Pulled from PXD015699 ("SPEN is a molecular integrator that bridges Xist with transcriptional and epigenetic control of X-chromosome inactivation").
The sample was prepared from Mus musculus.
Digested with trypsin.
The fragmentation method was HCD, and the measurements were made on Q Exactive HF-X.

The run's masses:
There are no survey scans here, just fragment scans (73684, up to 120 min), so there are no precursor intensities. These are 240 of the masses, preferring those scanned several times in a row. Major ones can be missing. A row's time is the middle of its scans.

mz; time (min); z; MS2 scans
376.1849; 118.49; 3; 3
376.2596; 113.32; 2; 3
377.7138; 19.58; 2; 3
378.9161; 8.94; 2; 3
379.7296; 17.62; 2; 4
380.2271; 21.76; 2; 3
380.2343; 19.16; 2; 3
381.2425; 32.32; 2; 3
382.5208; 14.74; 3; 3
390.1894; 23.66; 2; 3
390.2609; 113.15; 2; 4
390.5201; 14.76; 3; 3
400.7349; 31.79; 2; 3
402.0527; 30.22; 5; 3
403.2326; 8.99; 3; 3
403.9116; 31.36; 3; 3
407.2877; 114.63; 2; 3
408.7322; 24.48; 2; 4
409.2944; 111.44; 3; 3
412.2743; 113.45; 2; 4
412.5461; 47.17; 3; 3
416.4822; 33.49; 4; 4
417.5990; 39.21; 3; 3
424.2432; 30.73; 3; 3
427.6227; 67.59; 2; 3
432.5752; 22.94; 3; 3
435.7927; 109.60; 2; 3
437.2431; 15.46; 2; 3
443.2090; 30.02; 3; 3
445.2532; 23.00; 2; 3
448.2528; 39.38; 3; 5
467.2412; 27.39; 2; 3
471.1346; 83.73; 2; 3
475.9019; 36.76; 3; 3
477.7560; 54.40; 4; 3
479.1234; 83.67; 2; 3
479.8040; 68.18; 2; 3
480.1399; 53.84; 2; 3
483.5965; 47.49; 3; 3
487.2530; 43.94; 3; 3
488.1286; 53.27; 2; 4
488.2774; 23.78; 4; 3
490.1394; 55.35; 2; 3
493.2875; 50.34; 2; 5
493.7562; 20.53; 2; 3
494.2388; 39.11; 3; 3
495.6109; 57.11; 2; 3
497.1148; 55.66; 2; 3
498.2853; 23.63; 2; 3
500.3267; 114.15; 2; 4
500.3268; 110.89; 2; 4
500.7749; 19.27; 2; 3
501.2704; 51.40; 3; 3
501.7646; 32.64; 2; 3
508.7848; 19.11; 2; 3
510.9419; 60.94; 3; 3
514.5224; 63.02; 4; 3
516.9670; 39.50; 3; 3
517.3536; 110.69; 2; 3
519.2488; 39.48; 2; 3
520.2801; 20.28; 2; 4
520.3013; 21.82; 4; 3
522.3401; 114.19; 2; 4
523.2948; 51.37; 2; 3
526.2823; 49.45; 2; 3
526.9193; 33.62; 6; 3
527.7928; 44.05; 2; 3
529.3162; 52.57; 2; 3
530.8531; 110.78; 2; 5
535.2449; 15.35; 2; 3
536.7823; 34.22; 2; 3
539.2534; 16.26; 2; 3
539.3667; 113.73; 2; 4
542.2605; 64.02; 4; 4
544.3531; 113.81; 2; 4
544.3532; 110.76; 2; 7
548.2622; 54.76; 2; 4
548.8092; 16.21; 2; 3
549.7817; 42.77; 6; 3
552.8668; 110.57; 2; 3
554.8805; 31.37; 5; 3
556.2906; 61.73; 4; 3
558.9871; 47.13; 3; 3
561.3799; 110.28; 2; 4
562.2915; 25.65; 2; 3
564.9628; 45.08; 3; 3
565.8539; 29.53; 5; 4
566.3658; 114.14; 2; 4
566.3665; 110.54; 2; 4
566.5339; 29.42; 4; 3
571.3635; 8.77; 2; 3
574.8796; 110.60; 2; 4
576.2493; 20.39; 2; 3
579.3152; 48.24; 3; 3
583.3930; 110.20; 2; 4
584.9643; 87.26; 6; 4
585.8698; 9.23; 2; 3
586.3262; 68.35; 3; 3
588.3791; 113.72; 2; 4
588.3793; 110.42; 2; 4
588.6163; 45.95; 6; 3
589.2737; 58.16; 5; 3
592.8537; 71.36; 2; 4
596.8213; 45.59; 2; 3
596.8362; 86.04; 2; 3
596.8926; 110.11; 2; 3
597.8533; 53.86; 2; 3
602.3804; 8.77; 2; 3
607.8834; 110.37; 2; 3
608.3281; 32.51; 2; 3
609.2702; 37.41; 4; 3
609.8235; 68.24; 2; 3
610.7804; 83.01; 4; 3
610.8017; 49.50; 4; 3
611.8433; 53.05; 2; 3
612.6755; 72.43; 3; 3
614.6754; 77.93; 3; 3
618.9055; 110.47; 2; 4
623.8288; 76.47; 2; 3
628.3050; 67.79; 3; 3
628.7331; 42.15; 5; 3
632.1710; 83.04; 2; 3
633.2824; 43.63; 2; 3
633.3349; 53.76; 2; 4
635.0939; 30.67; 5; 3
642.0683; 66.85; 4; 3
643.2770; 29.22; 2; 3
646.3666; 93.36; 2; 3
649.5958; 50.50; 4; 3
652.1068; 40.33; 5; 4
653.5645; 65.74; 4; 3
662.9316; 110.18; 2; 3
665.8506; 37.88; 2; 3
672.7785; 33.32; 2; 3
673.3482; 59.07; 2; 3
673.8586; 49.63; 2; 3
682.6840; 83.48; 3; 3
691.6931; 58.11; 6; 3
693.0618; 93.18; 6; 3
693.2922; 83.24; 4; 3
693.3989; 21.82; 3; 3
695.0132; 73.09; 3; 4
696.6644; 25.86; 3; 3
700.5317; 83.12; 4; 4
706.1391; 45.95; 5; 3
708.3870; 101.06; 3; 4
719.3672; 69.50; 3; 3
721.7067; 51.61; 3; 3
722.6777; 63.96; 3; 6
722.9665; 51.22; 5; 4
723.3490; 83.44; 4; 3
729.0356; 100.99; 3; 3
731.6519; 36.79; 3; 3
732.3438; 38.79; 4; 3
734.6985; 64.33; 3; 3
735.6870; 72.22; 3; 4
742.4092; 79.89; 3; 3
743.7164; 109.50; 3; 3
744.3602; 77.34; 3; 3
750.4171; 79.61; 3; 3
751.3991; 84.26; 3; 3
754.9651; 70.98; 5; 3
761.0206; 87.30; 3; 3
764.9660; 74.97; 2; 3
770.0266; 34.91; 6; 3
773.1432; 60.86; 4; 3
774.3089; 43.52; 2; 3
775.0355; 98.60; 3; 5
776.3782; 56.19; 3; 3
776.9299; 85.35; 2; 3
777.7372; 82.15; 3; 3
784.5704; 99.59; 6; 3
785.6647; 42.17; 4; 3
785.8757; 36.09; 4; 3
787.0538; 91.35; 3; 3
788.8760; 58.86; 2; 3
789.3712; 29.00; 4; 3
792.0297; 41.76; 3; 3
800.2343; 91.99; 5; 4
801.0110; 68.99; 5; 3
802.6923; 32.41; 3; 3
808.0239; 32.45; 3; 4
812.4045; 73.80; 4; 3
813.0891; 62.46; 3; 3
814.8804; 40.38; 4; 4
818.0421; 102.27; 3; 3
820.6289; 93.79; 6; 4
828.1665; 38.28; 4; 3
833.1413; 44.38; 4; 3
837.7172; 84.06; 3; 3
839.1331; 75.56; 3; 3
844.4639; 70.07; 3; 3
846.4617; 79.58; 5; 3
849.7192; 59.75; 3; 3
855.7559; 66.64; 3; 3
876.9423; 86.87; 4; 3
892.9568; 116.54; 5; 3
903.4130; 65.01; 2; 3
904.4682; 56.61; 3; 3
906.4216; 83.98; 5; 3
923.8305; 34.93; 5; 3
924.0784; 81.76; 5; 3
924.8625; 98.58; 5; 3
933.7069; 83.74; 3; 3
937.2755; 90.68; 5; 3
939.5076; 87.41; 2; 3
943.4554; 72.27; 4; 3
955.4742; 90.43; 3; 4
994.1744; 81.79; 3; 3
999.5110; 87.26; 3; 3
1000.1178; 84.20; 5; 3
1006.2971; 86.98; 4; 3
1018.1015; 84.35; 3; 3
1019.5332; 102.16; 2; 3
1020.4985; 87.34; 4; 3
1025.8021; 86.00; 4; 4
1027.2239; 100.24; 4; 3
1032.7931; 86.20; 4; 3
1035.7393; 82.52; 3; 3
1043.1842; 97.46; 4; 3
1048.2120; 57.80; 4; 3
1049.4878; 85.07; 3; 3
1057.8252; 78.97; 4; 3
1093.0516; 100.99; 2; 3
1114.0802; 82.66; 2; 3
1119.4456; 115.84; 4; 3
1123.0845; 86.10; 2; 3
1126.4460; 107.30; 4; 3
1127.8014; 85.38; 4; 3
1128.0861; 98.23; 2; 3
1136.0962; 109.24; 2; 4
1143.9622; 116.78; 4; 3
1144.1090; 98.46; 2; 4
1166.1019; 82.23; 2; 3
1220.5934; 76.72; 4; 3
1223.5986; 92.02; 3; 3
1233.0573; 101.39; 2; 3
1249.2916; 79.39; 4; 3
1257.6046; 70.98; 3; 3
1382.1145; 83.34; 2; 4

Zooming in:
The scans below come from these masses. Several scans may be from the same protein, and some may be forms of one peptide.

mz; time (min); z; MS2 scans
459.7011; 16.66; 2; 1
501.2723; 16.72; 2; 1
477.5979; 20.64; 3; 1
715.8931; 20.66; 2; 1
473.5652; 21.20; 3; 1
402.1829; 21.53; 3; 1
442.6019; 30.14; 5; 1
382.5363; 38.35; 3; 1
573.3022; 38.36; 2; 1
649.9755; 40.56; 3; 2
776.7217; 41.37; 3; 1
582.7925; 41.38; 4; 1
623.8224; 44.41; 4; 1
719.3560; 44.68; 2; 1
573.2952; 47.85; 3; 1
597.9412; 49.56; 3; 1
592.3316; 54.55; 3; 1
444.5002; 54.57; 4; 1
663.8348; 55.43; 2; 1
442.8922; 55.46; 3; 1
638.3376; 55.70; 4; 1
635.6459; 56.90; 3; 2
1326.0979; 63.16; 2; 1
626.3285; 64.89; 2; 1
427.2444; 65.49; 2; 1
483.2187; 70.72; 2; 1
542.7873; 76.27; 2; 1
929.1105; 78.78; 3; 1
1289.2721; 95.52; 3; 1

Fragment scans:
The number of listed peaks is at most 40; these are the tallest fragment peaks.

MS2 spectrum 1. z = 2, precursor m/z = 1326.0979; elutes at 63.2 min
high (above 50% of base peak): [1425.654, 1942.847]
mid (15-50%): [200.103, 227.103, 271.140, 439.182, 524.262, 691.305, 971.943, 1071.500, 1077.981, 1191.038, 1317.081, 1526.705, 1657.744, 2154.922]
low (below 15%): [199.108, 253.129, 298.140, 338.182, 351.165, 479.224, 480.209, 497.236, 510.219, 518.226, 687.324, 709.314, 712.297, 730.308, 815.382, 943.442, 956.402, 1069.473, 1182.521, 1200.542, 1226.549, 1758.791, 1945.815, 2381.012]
Best hit: QAAPEPDPSTMTPQEQQQYWYR - 0.99
Peak assignments: 338.182 -> y2, 524.262 -> y3, 687.324 -> y4, 815.382 -> y5, 943.442 -> y6, 1071.500 -> y7, 1200.542 -> y8, 1425.654 -> y10, 1526.705 -> y11, 1657.744 -> y12, 1758.791 -> y13, 971.943 -> y15^2, 1077.981 -> y17^2, 1191.038 -> y19^2, 200.103 -> b2, 271.140 -> b3, 497.236 -> b5, 709.314 -> b7, 1069.473 -> y17-NH3^2, 253.129 -> b3-H2O, 351.165 -> b4-NH3, 479.224 -> b5-H2O, 480.209 -> b5-NH3, 691.305 -> b7-H2O, 1317.081 -> parent-H2O^2, 199.108 -> internal-TP, 227.103 -> internal-PE, 298.140 -> internal-APE, 439.182 -> internal-PEPD, 518.226 -> internal-PSTMT

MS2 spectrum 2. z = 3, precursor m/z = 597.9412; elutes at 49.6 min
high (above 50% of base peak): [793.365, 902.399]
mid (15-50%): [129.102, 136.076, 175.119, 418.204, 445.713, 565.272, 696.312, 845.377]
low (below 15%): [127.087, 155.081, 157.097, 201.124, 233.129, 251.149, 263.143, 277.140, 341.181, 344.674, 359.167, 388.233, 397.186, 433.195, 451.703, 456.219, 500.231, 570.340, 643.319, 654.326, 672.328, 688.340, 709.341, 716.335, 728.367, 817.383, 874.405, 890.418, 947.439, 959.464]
Best hit: SDRPPYEGPPMFGGER - 0.99
Peak assignments: 175.119 -> y1, 418.204 -> y4, 565.272 -> y5, 696.312 -> y6, 793.365 -> y7, 397.186 -> y7^2, 890.418 -> y8, 445.713 -> y8^2, 947.439 -> y9, 359.167 -> b3, 456.219 -> b4, 277.140 -> b5^2, 716.335 -> b6, 845.377 -> b7, 902.399 -> b8, 451.703 -> b8^2, 500.231 -> b9^2, 688.340 -> a6, 817.383 -> a7, 874.405 -> a8, 127.087 -> internal-GP-CO, 155.081 -> internal-GP, 136.076 -> Y immonium

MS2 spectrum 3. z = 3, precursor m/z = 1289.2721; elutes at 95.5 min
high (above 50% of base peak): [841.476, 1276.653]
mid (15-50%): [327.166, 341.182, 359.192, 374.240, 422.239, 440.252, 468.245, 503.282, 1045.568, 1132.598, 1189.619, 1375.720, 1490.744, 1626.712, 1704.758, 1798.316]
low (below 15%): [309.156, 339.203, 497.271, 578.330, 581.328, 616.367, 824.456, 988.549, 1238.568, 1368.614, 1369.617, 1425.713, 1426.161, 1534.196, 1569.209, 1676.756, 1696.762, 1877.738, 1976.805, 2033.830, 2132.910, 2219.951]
Best hit: GTISVGVDATDLFDRYDEEYEDVSGSGFPQIEINK - 0.90
Peak assignments: 374.240 -> y3, 503.282 -> y4, 616.367 -> y5, 841.476 -> y7, 988.549 -> y8, 1045.568 -> y9, 1132.598 -> y10, 1189.619 -> y11, 1375.720 -> y13, 1490.744 -> y14, 1569.209 -> y27^2, 1626.712 -> y28^2, 1704.758 -> y30^2, 359.192 -> b4, 1276.653 -> b13, 824.456 -> y7-NH3, 341.182 -> b4-H2O, 440.252 -> b5-H2O, 497.271 -> b6-H2O, 339.203 -> internal-PQI, 468.245 -> internal-PQIE, 581.328 -> internal-PQIEI

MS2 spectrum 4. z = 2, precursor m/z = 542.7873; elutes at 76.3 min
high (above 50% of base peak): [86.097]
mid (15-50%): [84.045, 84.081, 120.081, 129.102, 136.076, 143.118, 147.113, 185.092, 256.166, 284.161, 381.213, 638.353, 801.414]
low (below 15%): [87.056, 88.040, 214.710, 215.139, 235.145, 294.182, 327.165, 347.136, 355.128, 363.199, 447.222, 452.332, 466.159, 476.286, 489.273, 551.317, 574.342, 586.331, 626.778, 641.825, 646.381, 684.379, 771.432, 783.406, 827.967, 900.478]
Best hit: [Acetyl]-AAVYSGISFK - 0.99
Peak assignments: 147.113 -> y1, 294.182 -> y2, 381.213 -> y3, 551.317 -> y5, 638.353 -> y6, 801.414 -> y7, 900.478 -> y8, 185.092 -> b2, 284.161 -> b3, 447.222 -> b4, 129.102 -> y1-H2O, 363.199 -> y3-H2O, 476.286 -> y4-H2O, 783.406 -> y7-H2O, 256.166 -> a3, 84.081 -> K-NH3 immonium, 86.097 -> L/I immonium, 120.081 -> F immonium, 136.076 -> Y immonium

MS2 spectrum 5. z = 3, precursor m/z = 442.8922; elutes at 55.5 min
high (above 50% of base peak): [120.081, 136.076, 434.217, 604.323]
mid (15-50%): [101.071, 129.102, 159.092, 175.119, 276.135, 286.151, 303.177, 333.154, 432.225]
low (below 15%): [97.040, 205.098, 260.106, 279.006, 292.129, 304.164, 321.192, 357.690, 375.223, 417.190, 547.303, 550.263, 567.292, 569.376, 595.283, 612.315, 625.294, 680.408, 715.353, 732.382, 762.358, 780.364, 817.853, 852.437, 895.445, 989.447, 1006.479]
Best hit: VGFQYQGIMQR - 0.99
Peak assignments: 175.119 -> y1, 303.177 -> y2, 434.217 -> y3, 547.303 -> y4, 604.323 -> y5, 732.382 -> y6, 895.445 -> y7, 304.164 -> b3, 432.225 -> b4, 595.283 -> b5, 780.364 -> b7, 417.190 -> y3-NH3, 715.353 -> y6-NH3, 286.151 -> b3-H2O, 762.358 -> b7-H2O, 1006.479 -> b9-H2O, 129.102 -> a2, 567.292 -> a5, 205.098 -> internal-GF, 260.106 -> internal-MQ, 276.135 -> internal-FQ, 292.129 -> internal-QY, 333.154 -> internal-GFQ, 101.071 -> Q immonium, 120.081 -> F immonium, 136.076 -> Y immonium

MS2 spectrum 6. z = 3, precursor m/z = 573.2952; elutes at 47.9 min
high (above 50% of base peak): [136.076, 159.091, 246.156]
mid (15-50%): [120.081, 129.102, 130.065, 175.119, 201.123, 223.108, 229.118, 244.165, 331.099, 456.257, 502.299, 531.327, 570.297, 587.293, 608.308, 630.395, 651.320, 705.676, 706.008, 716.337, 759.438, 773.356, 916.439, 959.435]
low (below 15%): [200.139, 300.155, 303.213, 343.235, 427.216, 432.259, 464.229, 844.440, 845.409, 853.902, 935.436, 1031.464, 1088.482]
Best hit: RGLEMEGWEVVERK - 0.99
Peak assignments: 303.213 -> y2, 432.259 -> y3, 531.327 -> y4, 630.395 -> y5, 759.438 -> y6, 456.257 -> b4, 587.293 -> b5, 716.337 -> b6, 773.356 -> b7, 959.435 -> b8, 1088.482 -> b9, 129.102 -> y1-H2O, 300.155 -> internal-GLE, 159.091 -> W immonium

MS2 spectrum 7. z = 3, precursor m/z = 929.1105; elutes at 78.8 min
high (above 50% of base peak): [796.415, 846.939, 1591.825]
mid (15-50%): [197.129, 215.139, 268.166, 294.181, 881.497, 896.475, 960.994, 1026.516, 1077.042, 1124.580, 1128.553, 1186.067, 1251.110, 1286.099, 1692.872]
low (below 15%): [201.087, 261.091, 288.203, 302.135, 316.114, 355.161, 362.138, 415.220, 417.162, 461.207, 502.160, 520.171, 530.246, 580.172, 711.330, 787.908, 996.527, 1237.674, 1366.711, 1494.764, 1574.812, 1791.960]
Best hit: ITAEDCTMEVTPGAEIQDGRFNLFK - 0.99
Peak assignments: 294.181 -> y2, 881.497 -> y7, 996.527 -> y8, 1124.580 -> y9, 1237.674 -> y10, 1366.711 -> y11, 1494.764 -> y13, 1591.825 -> y14, 796.415 -> y14^2, 1692.872 -> y15, 846.939 -> y15^2, 896.475 -> y16^2, 960.994 -> y17^2, 1026.516 -> y18^2, 1077.042 -> y19^2, 1128.553 -> y20^2, 1186.067 -> y21^2, 1286.099 -> y23^2, 215.139 -> b2, 415.220 -> b4, 530.246 -> b5, 787.908 -> y14-NH3^2, 197.129 -> b2-H2O, 268.166 -> b3-H2O, 201.087 -> internal-AE, 261.091 -> internal-ME, 302.135 -> internal-TAE, 316.114 -> internal-AED, 355.161 -> internal-PGAE, 362.138 -> internal-TME, 417.162 -> internal-TAED, 461.207 -> internal-TMEV

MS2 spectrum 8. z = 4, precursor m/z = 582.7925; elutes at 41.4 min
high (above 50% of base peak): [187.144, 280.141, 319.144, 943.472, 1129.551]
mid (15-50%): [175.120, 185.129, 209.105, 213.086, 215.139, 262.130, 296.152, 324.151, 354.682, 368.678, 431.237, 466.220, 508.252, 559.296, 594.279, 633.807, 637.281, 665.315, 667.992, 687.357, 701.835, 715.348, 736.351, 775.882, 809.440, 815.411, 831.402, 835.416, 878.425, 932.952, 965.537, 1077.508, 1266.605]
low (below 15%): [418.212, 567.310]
Best hit: AIAAHWQAAAAHWQQQQQQR - 0.99
Peak assignments: 175.120 -> y1, 431.237 -> y3, 559.296 -> y4, 687.357 -> y5, 815.411 -> y6, 943.472 -> y7, 1129.551 -> y8, 1266.605 -> y9, 633.807 -> y9^2, 775.882 -> y13^2, 932.952 -> y15^2, 667.992 -> y16^3, 715.348 -> y18^3, 185.129 -> b2, 831.402 -> y14-NH3^2, 280.141 -> internal-AAH, 466.220 -> internal-AAHW

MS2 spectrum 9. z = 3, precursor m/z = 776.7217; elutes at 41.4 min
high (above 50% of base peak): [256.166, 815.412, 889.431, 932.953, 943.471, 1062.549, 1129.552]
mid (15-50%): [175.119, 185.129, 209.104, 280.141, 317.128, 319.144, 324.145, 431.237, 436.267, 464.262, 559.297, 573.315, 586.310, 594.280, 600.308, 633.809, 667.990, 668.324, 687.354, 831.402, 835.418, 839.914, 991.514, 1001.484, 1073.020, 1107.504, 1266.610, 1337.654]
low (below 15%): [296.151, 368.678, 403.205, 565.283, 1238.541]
The same neutral mass as scan 8, in a different charge state and at about the same time. Recurring here: that scan's y4, y5, y6, y7, y8, y9, y9^2 and y15^2.
Best hit: AIAAHWQAAAAHWQQQQQQR - 0.99
Peak assignments: 175.119 -> y1, 431.237 -> y3, 559.297 -> y4, 687.354 -> y5, 815.412 -> y6, 943.471 -> y7, 1129.552 -> y8, 565.283 -> y8^2, 1266.610 -> y9, 633.809 -> y9^2, 1337.654 -> y10, 839.914 -> y14^2, 932.953 -> y15^2, 1001.484 -> y16^2, 185.129 -> b2, 256.166 -> b3, 464.262 -> b5, 991.514 -> b10, 1062.549 -> b11, 600.308 -> b12^2, 831.402 -> y14-NH3^2, 436.267 -> a5, 209.104 -> internal-AH, 280.141 -> internal-AAH, 296.151 -> internal-HW-CO, 324.145 -> internal-HW

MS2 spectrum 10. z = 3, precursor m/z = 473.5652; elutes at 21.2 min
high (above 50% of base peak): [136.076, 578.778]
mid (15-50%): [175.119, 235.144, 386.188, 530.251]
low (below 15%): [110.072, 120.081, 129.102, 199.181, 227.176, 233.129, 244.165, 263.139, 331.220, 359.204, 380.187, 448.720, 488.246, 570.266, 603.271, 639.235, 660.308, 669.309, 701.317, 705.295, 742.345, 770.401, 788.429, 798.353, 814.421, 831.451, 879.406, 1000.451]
Best hit: VYPYHRDEPSR - 0.99
Peak assignments: 175.119 -> y1, 359.204 -> y3, 488.246 -> y4, 603.271 -> y5, 380.187 -> y6^2, 448.720 -> y7^2, 530.251 -> y8^2, 578.778 -> y9^2, 386.188 -> y9^3, 263.139 -> b2, 660.308 -> b5, 742.345 -> y6-NH3, 879.406 -> y7-NH3, 570.266 -> b9-H2O^2, 235.144 -> a2, 669.309 -> internal-PYHRD, 798.353 -> internal-PYHRDE, 110.072 -> H immonium, 136.076 -> Y immonium

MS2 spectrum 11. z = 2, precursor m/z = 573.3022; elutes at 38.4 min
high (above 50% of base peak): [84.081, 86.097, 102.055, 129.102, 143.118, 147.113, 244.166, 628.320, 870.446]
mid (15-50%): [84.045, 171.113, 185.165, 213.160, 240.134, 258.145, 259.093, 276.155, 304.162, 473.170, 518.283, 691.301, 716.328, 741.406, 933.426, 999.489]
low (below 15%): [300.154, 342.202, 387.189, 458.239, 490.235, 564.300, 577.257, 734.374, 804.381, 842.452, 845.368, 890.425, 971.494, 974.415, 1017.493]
Best hit: VRWADLEEK - 0.99
Peak assignments: 147.113 -> y1, 276.155 -> y2, 518.283 -> y4, 890.425 -> y7, 628.320 -> b5, 741.406 -> b6, 870.446 -> b7, 999.489 -> b8, 129.102 -> y1-H2O, 258.145 -> y2-H2O, 387.189 -> y3-H2O, 842.452 -> a7, 971.494 -> a8, 564.300 -> parent-H2O^2, 84.045 -> E-H2O immonium, 84.081 -> K-NH3 immonium, 86.097 -> L/I immonium, 102.055 -> E immonium
Another precursor seems to contribute: GLEEPEMDPK, 2+, precursor 572.76. Ions: 171.113 -> b2, 244.166 -> y2, 300.154 -> b3, 490.235 -> y4, 716.328 -> y6, 845.368 -> y7, 974.415 -> y8

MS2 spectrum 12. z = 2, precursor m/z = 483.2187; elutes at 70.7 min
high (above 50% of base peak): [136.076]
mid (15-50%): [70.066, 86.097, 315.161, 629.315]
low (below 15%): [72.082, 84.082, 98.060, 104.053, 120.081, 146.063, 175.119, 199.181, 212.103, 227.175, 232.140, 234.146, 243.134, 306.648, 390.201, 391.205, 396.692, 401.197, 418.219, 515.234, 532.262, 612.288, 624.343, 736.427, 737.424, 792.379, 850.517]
Best hit: [Acetyl]-MYPNWGR - 0.99
Peak assignments: 175.119 -> y1, 232.140 -> y2, 418.219 -> y3, 532.262 -> y4, 629.315 -> y5, 315.161 -> y5^2, 792.379 -> y6, 396.692 -> y6^2, 401.197 -> y3-NH3, 515.234 -> y4-NH3, 612.288 -> y5-NH3, 306.648 -> y5-NH3^2, 146.063 -> a1, 212.103 -> internal-PN, 70.066 -> P immonium, 104.053 -> M immonium, 136.076 -> Y immonium

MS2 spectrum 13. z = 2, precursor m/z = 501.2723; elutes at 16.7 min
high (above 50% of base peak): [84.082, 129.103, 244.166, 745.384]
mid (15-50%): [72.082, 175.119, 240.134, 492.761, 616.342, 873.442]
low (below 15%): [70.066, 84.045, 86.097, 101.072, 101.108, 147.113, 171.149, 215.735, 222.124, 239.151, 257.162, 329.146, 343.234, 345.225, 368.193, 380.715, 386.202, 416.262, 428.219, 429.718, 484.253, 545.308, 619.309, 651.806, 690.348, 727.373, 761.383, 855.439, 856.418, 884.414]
Best hit: KQEAEAAVR - 0.99
Peak assignments: 175.119 -> y1, 345.225 -> y3, 416.262 -> y4, 545.308 -> y5, 616.342 -> y6, 745.384 -> y7, 873.442 -> y8, 257.162 -> b2, 386.202 -> b3, 727.373 -> y7-H2O, 855.439 -> y8-H2O, 856.418 -> y8-NH3, 428.219 -> y8-H2O^2, 239.151 -> b2-H2O, 240.134 -> b2-NH3, 368.193 -> b3-H2O, 101.108 -> a1, 492.761 -> parent-NH3^2, 329.146 -> internal-QEA, 72.082 -> V immonium, 84.045 -> E-H2O immonium, 84.082 -> K-NH3 immonium, 101.072 -> Q immonium

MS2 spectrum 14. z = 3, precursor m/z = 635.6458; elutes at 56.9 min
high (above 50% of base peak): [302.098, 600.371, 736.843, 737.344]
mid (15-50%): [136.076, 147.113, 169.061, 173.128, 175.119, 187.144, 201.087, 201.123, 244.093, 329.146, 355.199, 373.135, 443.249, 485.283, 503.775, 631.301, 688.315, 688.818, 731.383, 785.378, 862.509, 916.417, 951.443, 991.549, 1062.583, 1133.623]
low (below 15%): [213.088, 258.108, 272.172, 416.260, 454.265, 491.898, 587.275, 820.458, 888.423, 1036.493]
Best hit: [Acetyl]-SGDAAAEQAAEYVPEKVK - 0.99
Peak assignments: 147.113 -> y1, 600.371 -> y5, 862.509 -> y7, 991.549 -> y8, 1062.583 -> y9, 1133.623 -> y10, 731.383 -> y13^2, 302.098 -> b3, 373.135 -> b4, 169.061 -> b2-H2O, 244.093 -> internal-GDA, 258.108 -> internal-DAA, 329.146 -> internal-AEQ, 355.199 -> internal-PEK, 454.265 -> internal-VPEK, 136.076 -> Y immonium

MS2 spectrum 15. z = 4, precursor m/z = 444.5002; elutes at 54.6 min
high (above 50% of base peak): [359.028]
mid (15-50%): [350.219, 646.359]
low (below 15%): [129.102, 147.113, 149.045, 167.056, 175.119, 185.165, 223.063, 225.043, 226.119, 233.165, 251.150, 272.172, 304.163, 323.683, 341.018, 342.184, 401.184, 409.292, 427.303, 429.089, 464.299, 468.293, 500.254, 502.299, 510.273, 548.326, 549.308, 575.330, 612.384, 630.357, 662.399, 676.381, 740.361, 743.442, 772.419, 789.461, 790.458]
Best hit: MPLPAPALGHQPPPVPR - 0.90
Peak assignments: 175.119 -> y1, 272.172 -> y2, 468.293 -> y4, 662.399 -> y6, 790.458 -> y7, 342.184 -> b3, 510.273 -> b5

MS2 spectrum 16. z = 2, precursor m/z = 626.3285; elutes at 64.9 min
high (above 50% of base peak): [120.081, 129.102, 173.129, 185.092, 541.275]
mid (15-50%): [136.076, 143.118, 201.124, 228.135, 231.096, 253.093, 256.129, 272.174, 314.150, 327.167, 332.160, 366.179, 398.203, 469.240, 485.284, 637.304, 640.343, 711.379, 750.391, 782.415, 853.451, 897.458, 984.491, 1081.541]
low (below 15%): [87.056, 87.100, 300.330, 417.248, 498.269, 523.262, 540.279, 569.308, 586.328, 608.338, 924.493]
Best hit: AVPSFLNSFNR - 0.99
Peak assignments: 523.262 -> y4, 637.304 -> y5, 750.391 -> y6, 897.458 -> y7, 984.491 -> y8, 1081.541 -> y9, 541.275 -> y9^2, 711.379 -> b7-H2O, 143.118 -> a2, 314.150 -> internal-PSF-H2O, 332.160 -> internal-PSF, 87.056 -> N immonium, 120.081 -> F immonium

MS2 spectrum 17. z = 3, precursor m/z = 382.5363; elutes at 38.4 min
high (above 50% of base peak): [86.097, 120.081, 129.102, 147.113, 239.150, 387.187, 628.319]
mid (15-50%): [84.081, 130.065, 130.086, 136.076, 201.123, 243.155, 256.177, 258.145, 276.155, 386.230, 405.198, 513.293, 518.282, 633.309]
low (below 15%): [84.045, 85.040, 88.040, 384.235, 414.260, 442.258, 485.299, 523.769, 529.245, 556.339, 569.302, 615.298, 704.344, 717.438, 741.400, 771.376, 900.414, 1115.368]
The same neutral mass as scan 11, in a different charge state and at about the same time. Recurring here: that scan's b5, b6, y1, y2 and y4.
Best hit: VRWADLEEK - 0.99
Peak assignments: 147.113 -> y1, 276.155 -> y2, 405.198 -> y3, 518.282 -> y4, 633.309 -> y5, 704.344 -> y6, 523.769 -> y8^2, 256.177 -> b2, 442.258 -> b3, 513.293 -> b4, 628.319 -> b5, 741.400 -> b6, 129.102 -> y1-H2O, 130.086 -> y1-NH3, 258.145 -> y2-H2O, 387.187 -> y3-H2O, 615.298 -> y5-H2O, 239.150 -> b2-NH3, 120.081 -> b2-NH3^2, 414.260 -> a3, 485.299 -> a4, 84.045 -> E-H2O immonium, 84.081 -> K-NH3 immonium, 86.097 -> L/I immonium, 88.040 -> D immonium

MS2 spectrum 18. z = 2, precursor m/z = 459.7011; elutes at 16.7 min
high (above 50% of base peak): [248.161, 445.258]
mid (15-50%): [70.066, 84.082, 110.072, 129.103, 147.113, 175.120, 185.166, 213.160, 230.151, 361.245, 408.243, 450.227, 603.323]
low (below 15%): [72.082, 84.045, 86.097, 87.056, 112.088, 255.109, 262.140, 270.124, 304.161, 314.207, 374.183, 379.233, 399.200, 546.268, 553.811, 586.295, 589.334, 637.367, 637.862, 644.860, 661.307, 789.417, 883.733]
Best hit: QEDFHDK - 0.90
Peak assignments: 147.113 -> y1, 262.140 -> y2, 399.200 -> y3, 546.268 -> y4, 129.103 -> y1-H2O, 84.045 -> E-H2O immonium, 84.082 -> K-NH3 immonium, 110.072 -> H immonium

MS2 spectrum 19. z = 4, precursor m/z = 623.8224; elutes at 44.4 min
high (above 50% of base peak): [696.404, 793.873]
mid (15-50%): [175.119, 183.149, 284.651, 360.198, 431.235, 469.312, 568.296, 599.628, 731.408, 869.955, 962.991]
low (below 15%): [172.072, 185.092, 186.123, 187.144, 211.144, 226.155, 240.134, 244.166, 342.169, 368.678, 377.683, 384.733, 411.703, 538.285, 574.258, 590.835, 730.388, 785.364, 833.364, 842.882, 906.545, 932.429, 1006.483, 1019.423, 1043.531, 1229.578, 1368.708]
Best hit: ITLRPDPLPERSTFDADHAGQR - 0.90
Peak assignments: 175.119 -> y1, 360.198 -> y3, 431.235 -> y4, 568.296 -> y5, 284.651 -> y5^2, 342.169 -> y6^2, 377.683 -> y7^2, 793.873 -> y14^2, 599.628 -> y16^3, 696.404 -> b6, 906.545 -> b8, 869.955 -> b15^2, 962.991 -> b17^2, 368.678 -> y7-H2O^2, 785.364 -> y14-NH3^2, 187.144 -> a2, 183.149 -> internal-PL-CO, 211.144 -> internal-PL

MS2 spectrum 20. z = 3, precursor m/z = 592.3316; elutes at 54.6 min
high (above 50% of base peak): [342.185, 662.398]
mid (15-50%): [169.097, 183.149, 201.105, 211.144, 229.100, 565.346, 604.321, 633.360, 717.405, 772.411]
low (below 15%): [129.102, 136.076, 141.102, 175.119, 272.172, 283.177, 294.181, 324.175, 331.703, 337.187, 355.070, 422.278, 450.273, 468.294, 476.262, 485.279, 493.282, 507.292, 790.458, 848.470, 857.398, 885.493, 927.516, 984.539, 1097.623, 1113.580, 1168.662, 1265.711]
The same neutral mass as scan 15, at another charge and at about the same time. Shared peaks include scan 15's b3, y1, y2, y4, y6 and y7.
Best hit: MPLPAPALGHQPPPVPR - 0.99
Peak assignments: 175.119 -> y1, 272.172 -> y2, 468.294 -> y4, 565.346 -> y5, 283.177 -> y5^2, 662.398 -> y6, 331.703 -> y6^2, 790.458 -> y7, 927.516 -> y8, 984.539 -> y9, 1097.623 -> y10, 1168.662 -> y11, 1265.711 -> y12, 633.360 -> y12^2, 717.405 -> y14^2, 229.100 -> b2, 342.185 -> b3, 848.470 -> b9, 1113.580 -> b11, 324.175 -> b3-H2O, 201.105 -> a2, 141.102 -> internal-PA-CO, 169.097 -> internal-PA, 183.149 -> internal-PL-CO, 211.144 -> internal-PL, 294.181 -> internal-PPV, 337.187 -> internal-PAPA, 450.273 -> internal-PAPAL, 476.262 -> internal-PALGH, 507.292 -> internal-PAPALG, 604.321 -> internal-PALGHQ

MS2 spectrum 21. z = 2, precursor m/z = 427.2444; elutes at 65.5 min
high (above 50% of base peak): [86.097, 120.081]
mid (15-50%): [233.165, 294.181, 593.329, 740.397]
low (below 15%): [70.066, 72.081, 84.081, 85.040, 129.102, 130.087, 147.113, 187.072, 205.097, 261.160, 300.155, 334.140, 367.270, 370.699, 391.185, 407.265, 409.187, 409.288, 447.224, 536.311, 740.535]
Best hit: LFGELFK - 0.98
Peak assignments: 147.113 -> y1, 294.181 -> y2, 407.265 -> y3, 536.311 -> y4, 593.329 -> y5, 740.397 -> y6, 370.699 -> y6^2, 261.160 -> b2, 447.224 -> b4, 129.102 -> y1-H2O, 130.087 -> y1-NH3, 233.165 -> a2, 187.072 -> internal-GE, 205.097 -> internal-FG, 300.155 -> internal-GEL, 334.140 -> internal-FGE, 84.081 -> K-NH3 immonium, 86.097 -> L/I immonium, 120.081 -> F immonium

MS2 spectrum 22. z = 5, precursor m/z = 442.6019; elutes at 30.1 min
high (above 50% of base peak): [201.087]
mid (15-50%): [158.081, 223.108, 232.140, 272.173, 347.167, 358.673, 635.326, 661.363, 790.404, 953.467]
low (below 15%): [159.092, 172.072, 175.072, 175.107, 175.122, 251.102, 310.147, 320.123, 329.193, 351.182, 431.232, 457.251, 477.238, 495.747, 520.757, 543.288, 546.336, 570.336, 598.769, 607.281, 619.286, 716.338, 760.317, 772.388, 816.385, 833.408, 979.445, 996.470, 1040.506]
Best hit: ASWNHGEERGHEEFPVDGR - 0.90
Peak assignments: 232.140 -> y2, 347.167 -> y3, 543.288 -> y5, 760.317 -> b13^2, 159.092 -> W immonium

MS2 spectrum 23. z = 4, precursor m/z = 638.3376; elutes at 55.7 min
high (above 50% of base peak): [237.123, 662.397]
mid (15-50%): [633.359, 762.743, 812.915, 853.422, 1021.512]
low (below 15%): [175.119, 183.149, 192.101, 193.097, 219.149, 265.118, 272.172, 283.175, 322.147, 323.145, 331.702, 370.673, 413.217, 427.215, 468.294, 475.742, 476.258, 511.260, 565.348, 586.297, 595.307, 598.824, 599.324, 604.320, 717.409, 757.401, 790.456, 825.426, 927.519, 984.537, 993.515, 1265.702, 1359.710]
Relative to scan 20, the neutral mass is about 775.35 Da heavier. Shared peaks include that scan's y6, y6^2, y7, y8, y9, y12, y12^2 and y14^2.
Best hit: TYPEERMPLPAPALGHQPPPVPR - 0.99
Peak assignments: 175.119 -> y1, 272.172 -> y2, 468.294 -> y4, 565.348 -> y5, 283.175 -> y5^2, 662.397 -> y6, 331.702 -> y6^2, 790.456 -> y7, 927.519 -> y8, 984.537 -> y9, 1265.702 -> y12, 633.359 -> y12^2, 717.409 -> y14^2, 762.743 -> y21^3, 265.118 -> b2, 237.123 -> a2, 323.145 -> internal-GHQ, 476.258 -> internal-PALGH, 604.320 -> internal-PALGHQ

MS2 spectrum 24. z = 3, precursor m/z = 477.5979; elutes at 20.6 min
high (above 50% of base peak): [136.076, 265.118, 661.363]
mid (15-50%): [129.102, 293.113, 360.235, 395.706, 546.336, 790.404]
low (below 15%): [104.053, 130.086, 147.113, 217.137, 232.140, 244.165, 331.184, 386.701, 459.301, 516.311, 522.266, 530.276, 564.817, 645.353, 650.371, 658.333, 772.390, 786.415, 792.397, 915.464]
Best hit: MLREQKEQLQK - 0.90
Peak assignments: 147.113 -> y1, 516.311 -> y4, 645.353 -> y5, 650.371 -> y10^2, 530.276 -> b4, 658.333 -> b5, 786.415 -> b6, 915.464 -> b7, 522.266 -> b8^2, 129.102 -> y1-H2O, 130.086 -> y1-NH3, 217.137 -> a2, 104.053 -> M immonium

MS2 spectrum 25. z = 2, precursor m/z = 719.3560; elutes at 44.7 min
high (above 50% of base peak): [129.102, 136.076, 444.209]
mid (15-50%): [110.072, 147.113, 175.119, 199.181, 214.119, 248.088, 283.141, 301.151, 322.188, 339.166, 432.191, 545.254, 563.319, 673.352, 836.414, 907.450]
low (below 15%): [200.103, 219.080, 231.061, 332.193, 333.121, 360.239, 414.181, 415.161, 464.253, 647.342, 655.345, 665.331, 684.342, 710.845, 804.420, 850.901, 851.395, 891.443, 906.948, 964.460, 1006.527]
Best hit: VNSMVAYKTPVND - 0.99
Peak assignments: 248.088 -> y2, 444.209 -> y4, 545.254 -> y5, 673.352 -> y6, 836.414 -> y7, 907.450 -> y8, 1006.527 -> y9, 214.119 -> b2, 301.151 -> b3, 432.191 -> b4, 231.061 -> y2-NH3, 655.345 -> y6-H2O, 283.141 -> b3-H2O, 414.181 -> b4-H2O, 415.161 -> b4-NH3, 710.845 -> parent-NH3^2, 219.080 -> internal-SM, 333.121 -> internal-NSM, 464.253 -> internal-AYKT, 136.076 -> Y immonium

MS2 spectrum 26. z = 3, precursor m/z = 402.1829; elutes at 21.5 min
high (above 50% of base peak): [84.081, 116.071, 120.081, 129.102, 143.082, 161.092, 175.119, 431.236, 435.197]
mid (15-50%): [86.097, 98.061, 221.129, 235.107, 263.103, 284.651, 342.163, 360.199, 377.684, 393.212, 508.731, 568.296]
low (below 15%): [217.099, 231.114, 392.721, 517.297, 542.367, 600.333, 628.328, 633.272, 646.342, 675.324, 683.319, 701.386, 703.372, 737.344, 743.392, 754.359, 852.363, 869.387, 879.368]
Relative to scan 19, the neutral mass is about 1287.73 Da lighter. The peaks in common include scan 19's y1, y3, y4, y5, y5^2, y6^2 and y7^2.
Best hit: STFDADHAGQR - 0.99
Peak assignments: 175.119 -> y1, 360.199 -> y3, 431.236 -> y4, 568.296 -> y5, 284.651 -> y5^2, 683.319 -> y6, 342.163 -> y6^2, 754.359 -> y7, 377.684 -> y7^2, 869.387 -> y8, 435.197 -> y8^2, 508.731 -> y9^2, 852.363 -> y8-NH3, 161.092 -> a2, 235.107 -> internal-FD-CO, 263.103 -> internal-FD, 120.081 -> F immonium

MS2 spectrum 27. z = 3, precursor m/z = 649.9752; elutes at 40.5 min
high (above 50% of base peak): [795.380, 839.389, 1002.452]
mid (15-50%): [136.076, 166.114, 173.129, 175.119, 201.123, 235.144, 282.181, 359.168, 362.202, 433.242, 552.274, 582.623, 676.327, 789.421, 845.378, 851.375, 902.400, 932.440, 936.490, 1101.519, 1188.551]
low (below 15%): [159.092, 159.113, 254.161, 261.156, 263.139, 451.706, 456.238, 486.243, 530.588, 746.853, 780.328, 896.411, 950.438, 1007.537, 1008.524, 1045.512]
Against scan 2, this peptide measures about 156.10 Da heavier. Shared peaks include that scan's b3, b7, b8, b8^2 and y1.
Best hit: SDRPPYEGPPMFGGERR - 0.90
Peak assignments: 175.119 -> y1, 166.114 -> y2^2, 552.274 -> y10^2, 746.853 -> y13^2, 795.380 -> y14^2, 530.588 -> y14^3, 582.623 -> y15^3, 359.168 -> b3, 845.378 -> b7, 902.400 -> b8, 451.706 -> b8^2, 932.440 -> y8-NH3, 136.076 -> Y immonium

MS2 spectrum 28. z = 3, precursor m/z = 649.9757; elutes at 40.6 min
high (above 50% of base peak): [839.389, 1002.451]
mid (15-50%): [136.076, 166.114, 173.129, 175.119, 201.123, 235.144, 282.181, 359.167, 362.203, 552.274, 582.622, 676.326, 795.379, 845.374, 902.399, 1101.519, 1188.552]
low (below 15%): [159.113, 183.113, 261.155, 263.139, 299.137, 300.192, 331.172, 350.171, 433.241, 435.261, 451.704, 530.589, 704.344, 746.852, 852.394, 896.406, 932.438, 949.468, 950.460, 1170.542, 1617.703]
Same precursor as scan 27 and at about the same time. Shared peaks include that scan's b8^2, y1, y2^2, y10^2, y13^2, y14^2, y14^3 and y15^3.
Best hit: SDRPPYEGPPMFGGERR - 0.90
Peak assignments: 175.119 -> y1, 166.114 -> y2^2, 949.468 -> y8, 552.274 -> y10^2, 746.852 -> y13^2, 795.379 -> y14^2, 530.589 -> y14^3, 582.622 -> y15^3, 359.167 -> b3, 845.374 -> b7, 902.399 -> b8, 451.704 -> b8^2, 1617.703 -> b15, 704.344 -> y6-NH3, 932.438 -> y8-NH3, 331.172 -> a3, 136.076 -> Y immonium

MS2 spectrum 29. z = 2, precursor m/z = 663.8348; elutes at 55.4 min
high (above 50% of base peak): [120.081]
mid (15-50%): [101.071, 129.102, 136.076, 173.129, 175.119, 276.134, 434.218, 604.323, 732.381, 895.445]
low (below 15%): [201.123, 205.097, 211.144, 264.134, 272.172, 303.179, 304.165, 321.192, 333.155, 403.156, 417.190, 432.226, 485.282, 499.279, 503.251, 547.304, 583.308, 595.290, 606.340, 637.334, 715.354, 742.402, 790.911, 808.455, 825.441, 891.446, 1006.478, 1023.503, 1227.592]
Same neutral mass as scan 5, at another charge and at about the same time. Recurring here: that scan's b5, y1, y2, y3, y4, y5, y6 and y7.
Best hit: VGFQYQGIMQR - 0.99
Peak assignments: 175.119 -> y1, 303.179 -> y2, 434.218 -> y3, 547.304 -> y4, 604.323 -> y5, 732.381 -> y6, 895.445 -> y7, 1023.503 -> y8, 1227.592 -> y10, 304.165 -> b3, 432.226 -> b4, 595.290 -> b5, 417.190 -> y3-NH3, 715.354 -> y6-NH3, 1006.478 -> b9-H2O, 129.102 -> a2, 205.097 -> internal-GF, 276.134 -> internal-FQ, 333.155 -> internal-GFQ, 101.071 -> Q immonium, 120.081 -> F immonium, 136.076 -> Y immonium

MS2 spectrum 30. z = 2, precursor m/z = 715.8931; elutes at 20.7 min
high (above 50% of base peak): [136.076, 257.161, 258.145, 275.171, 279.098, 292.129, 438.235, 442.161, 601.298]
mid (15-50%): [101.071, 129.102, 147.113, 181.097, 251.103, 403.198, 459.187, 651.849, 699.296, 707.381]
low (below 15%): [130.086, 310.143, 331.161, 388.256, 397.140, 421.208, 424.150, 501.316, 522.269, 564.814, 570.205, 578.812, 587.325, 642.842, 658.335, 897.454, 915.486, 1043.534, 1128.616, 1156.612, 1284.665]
The same neutral mass as scan 24, at another charge and at about the same time. Shared peaks include scan 24's b5, b8^2 and y1.
Best hit: MLREQKEQLQK - 0.99
Peak assignments: 147.113 -> y1, 275.171 -> y2, 388.256 -> y3, 658.335 -> b5, 1043.534 -> b8, 522.269 -> b8^2, 1156.612 -> b9, 578.812 -> b9^2, 1284.665 -> b10, 642.842 -> b10^2, 129.102 -> y1-H2O, 130.086 -> y1-NH3, 257.161 -> y2-H2O, 258.145 -> y2-NH3, 897.454 -> b7-H2O, 1128.616 -> a9, 707.381 -> parent-NH3^2, 101.071 -> Q immonium

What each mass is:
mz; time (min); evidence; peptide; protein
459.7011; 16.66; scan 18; QEDFHDK; Ylpm1
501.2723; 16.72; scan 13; KQEAEAAVR; Dnajc11
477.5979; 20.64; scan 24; MLREQKEQLQK; Ylpm1
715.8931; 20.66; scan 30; MLREQKEQLQK; Ylpm1
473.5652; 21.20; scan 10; VYPYHRDEPSR; Ylpm1
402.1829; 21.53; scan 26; STFDADHAGQR; Ylpm1
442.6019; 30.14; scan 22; ASWNHGEERGHEEFPVDGR; Ylpm1
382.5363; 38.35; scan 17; VRWADLEEK; Ylpm1
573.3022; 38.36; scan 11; VRWADLEEK; Ylpm1
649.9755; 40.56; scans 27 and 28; SDRPPYEGPPMFGGERR; Ylpm1
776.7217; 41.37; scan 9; AIAAHWQAAAAHWQQQQQQR; Ylpm1
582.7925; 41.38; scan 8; AIAAHWQAAAAHWQQQQQQR; Ylpm1
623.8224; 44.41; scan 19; ITLRPDPLPERSTFDADHAGQR; Ylpm1
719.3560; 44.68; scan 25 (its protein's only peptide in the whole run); VNSMVAYKTPVND; Mad2l1 (rests on one peptide)
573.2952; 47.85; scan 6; RGLEMEGWEVVERK; Dnajc11
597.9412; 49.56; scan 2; SDRPPYEGPPMFGGER; Ylpm1
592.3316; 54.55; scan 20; MPLPAPALGHQPPPVPR; Ylpm1
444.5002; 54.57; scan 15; MPLPAPALGHQPPPVPR; Ylpm1
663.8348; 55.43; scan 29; VGFQYQGIMQR; Ylpm1
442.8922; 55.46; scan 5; VGFQYQGIMQR; Ylpm1
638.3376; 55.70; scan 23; TYPEERMPLPAPALGHQPPPVPR; Ylpm1
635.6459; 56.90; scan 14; [Acetyl]-SGDAAAEQAAEYVPEKVK; Cstf3
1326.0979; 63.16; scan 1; QAAPEPDPSTMTPQEQQQYWYR; Ylpm1
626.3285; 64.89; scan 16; AVPSFLNSFNR; Urb2
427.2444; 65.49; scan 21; LFGELFK; R3hdm1
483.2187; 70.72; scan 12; [Acetyl]-MYPNWGR; Ylpm1
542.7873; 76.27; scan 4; [Acetyl]-AAVYSGISFK; Urb2
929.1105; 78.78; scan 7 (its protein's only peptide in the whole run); ITAEDCTMEVTPGAEIQDGRFNLFK; Fip1l1 (or a close relative) (rests on one peptide)
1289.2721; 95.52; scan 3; GTISVGVDATDLFDRYDEEYEDVSGSGFPQIEINK; Dnajc11

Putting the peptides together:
- Scans 1, 2, 5, 8, 9, 10, 11, 12, 15, 17, 18, 19, 20, 22, 23, 24, 26, 27, 28, 29 and 30: 15 peptides of YLP motif-containing protein 1 (Ylpm1, D3YWX2). These scans cover residues 1-7, 276-297, 389-419, 1050-1056, 1175-1204, 1460-1470, 1657-1678, 1763-1802 and 2092-2100 of its 2139 residues.
- Scans 3, 6 and 13: 3 peptides of DnaJ homolog subfamily C member 11 (Dnajc11, Q5U458). These scans cover residues 84-97, 127-161 and 435-443 of its 559 residues.
- Scans 4 and 16: 2 peptides of URB2 ribosome biogenesis 2 homolog (S. cerevisiae) (Urb2, E9Q7L1). These scans cover residues 2-11 and 1388-1398 of its 1524 residues.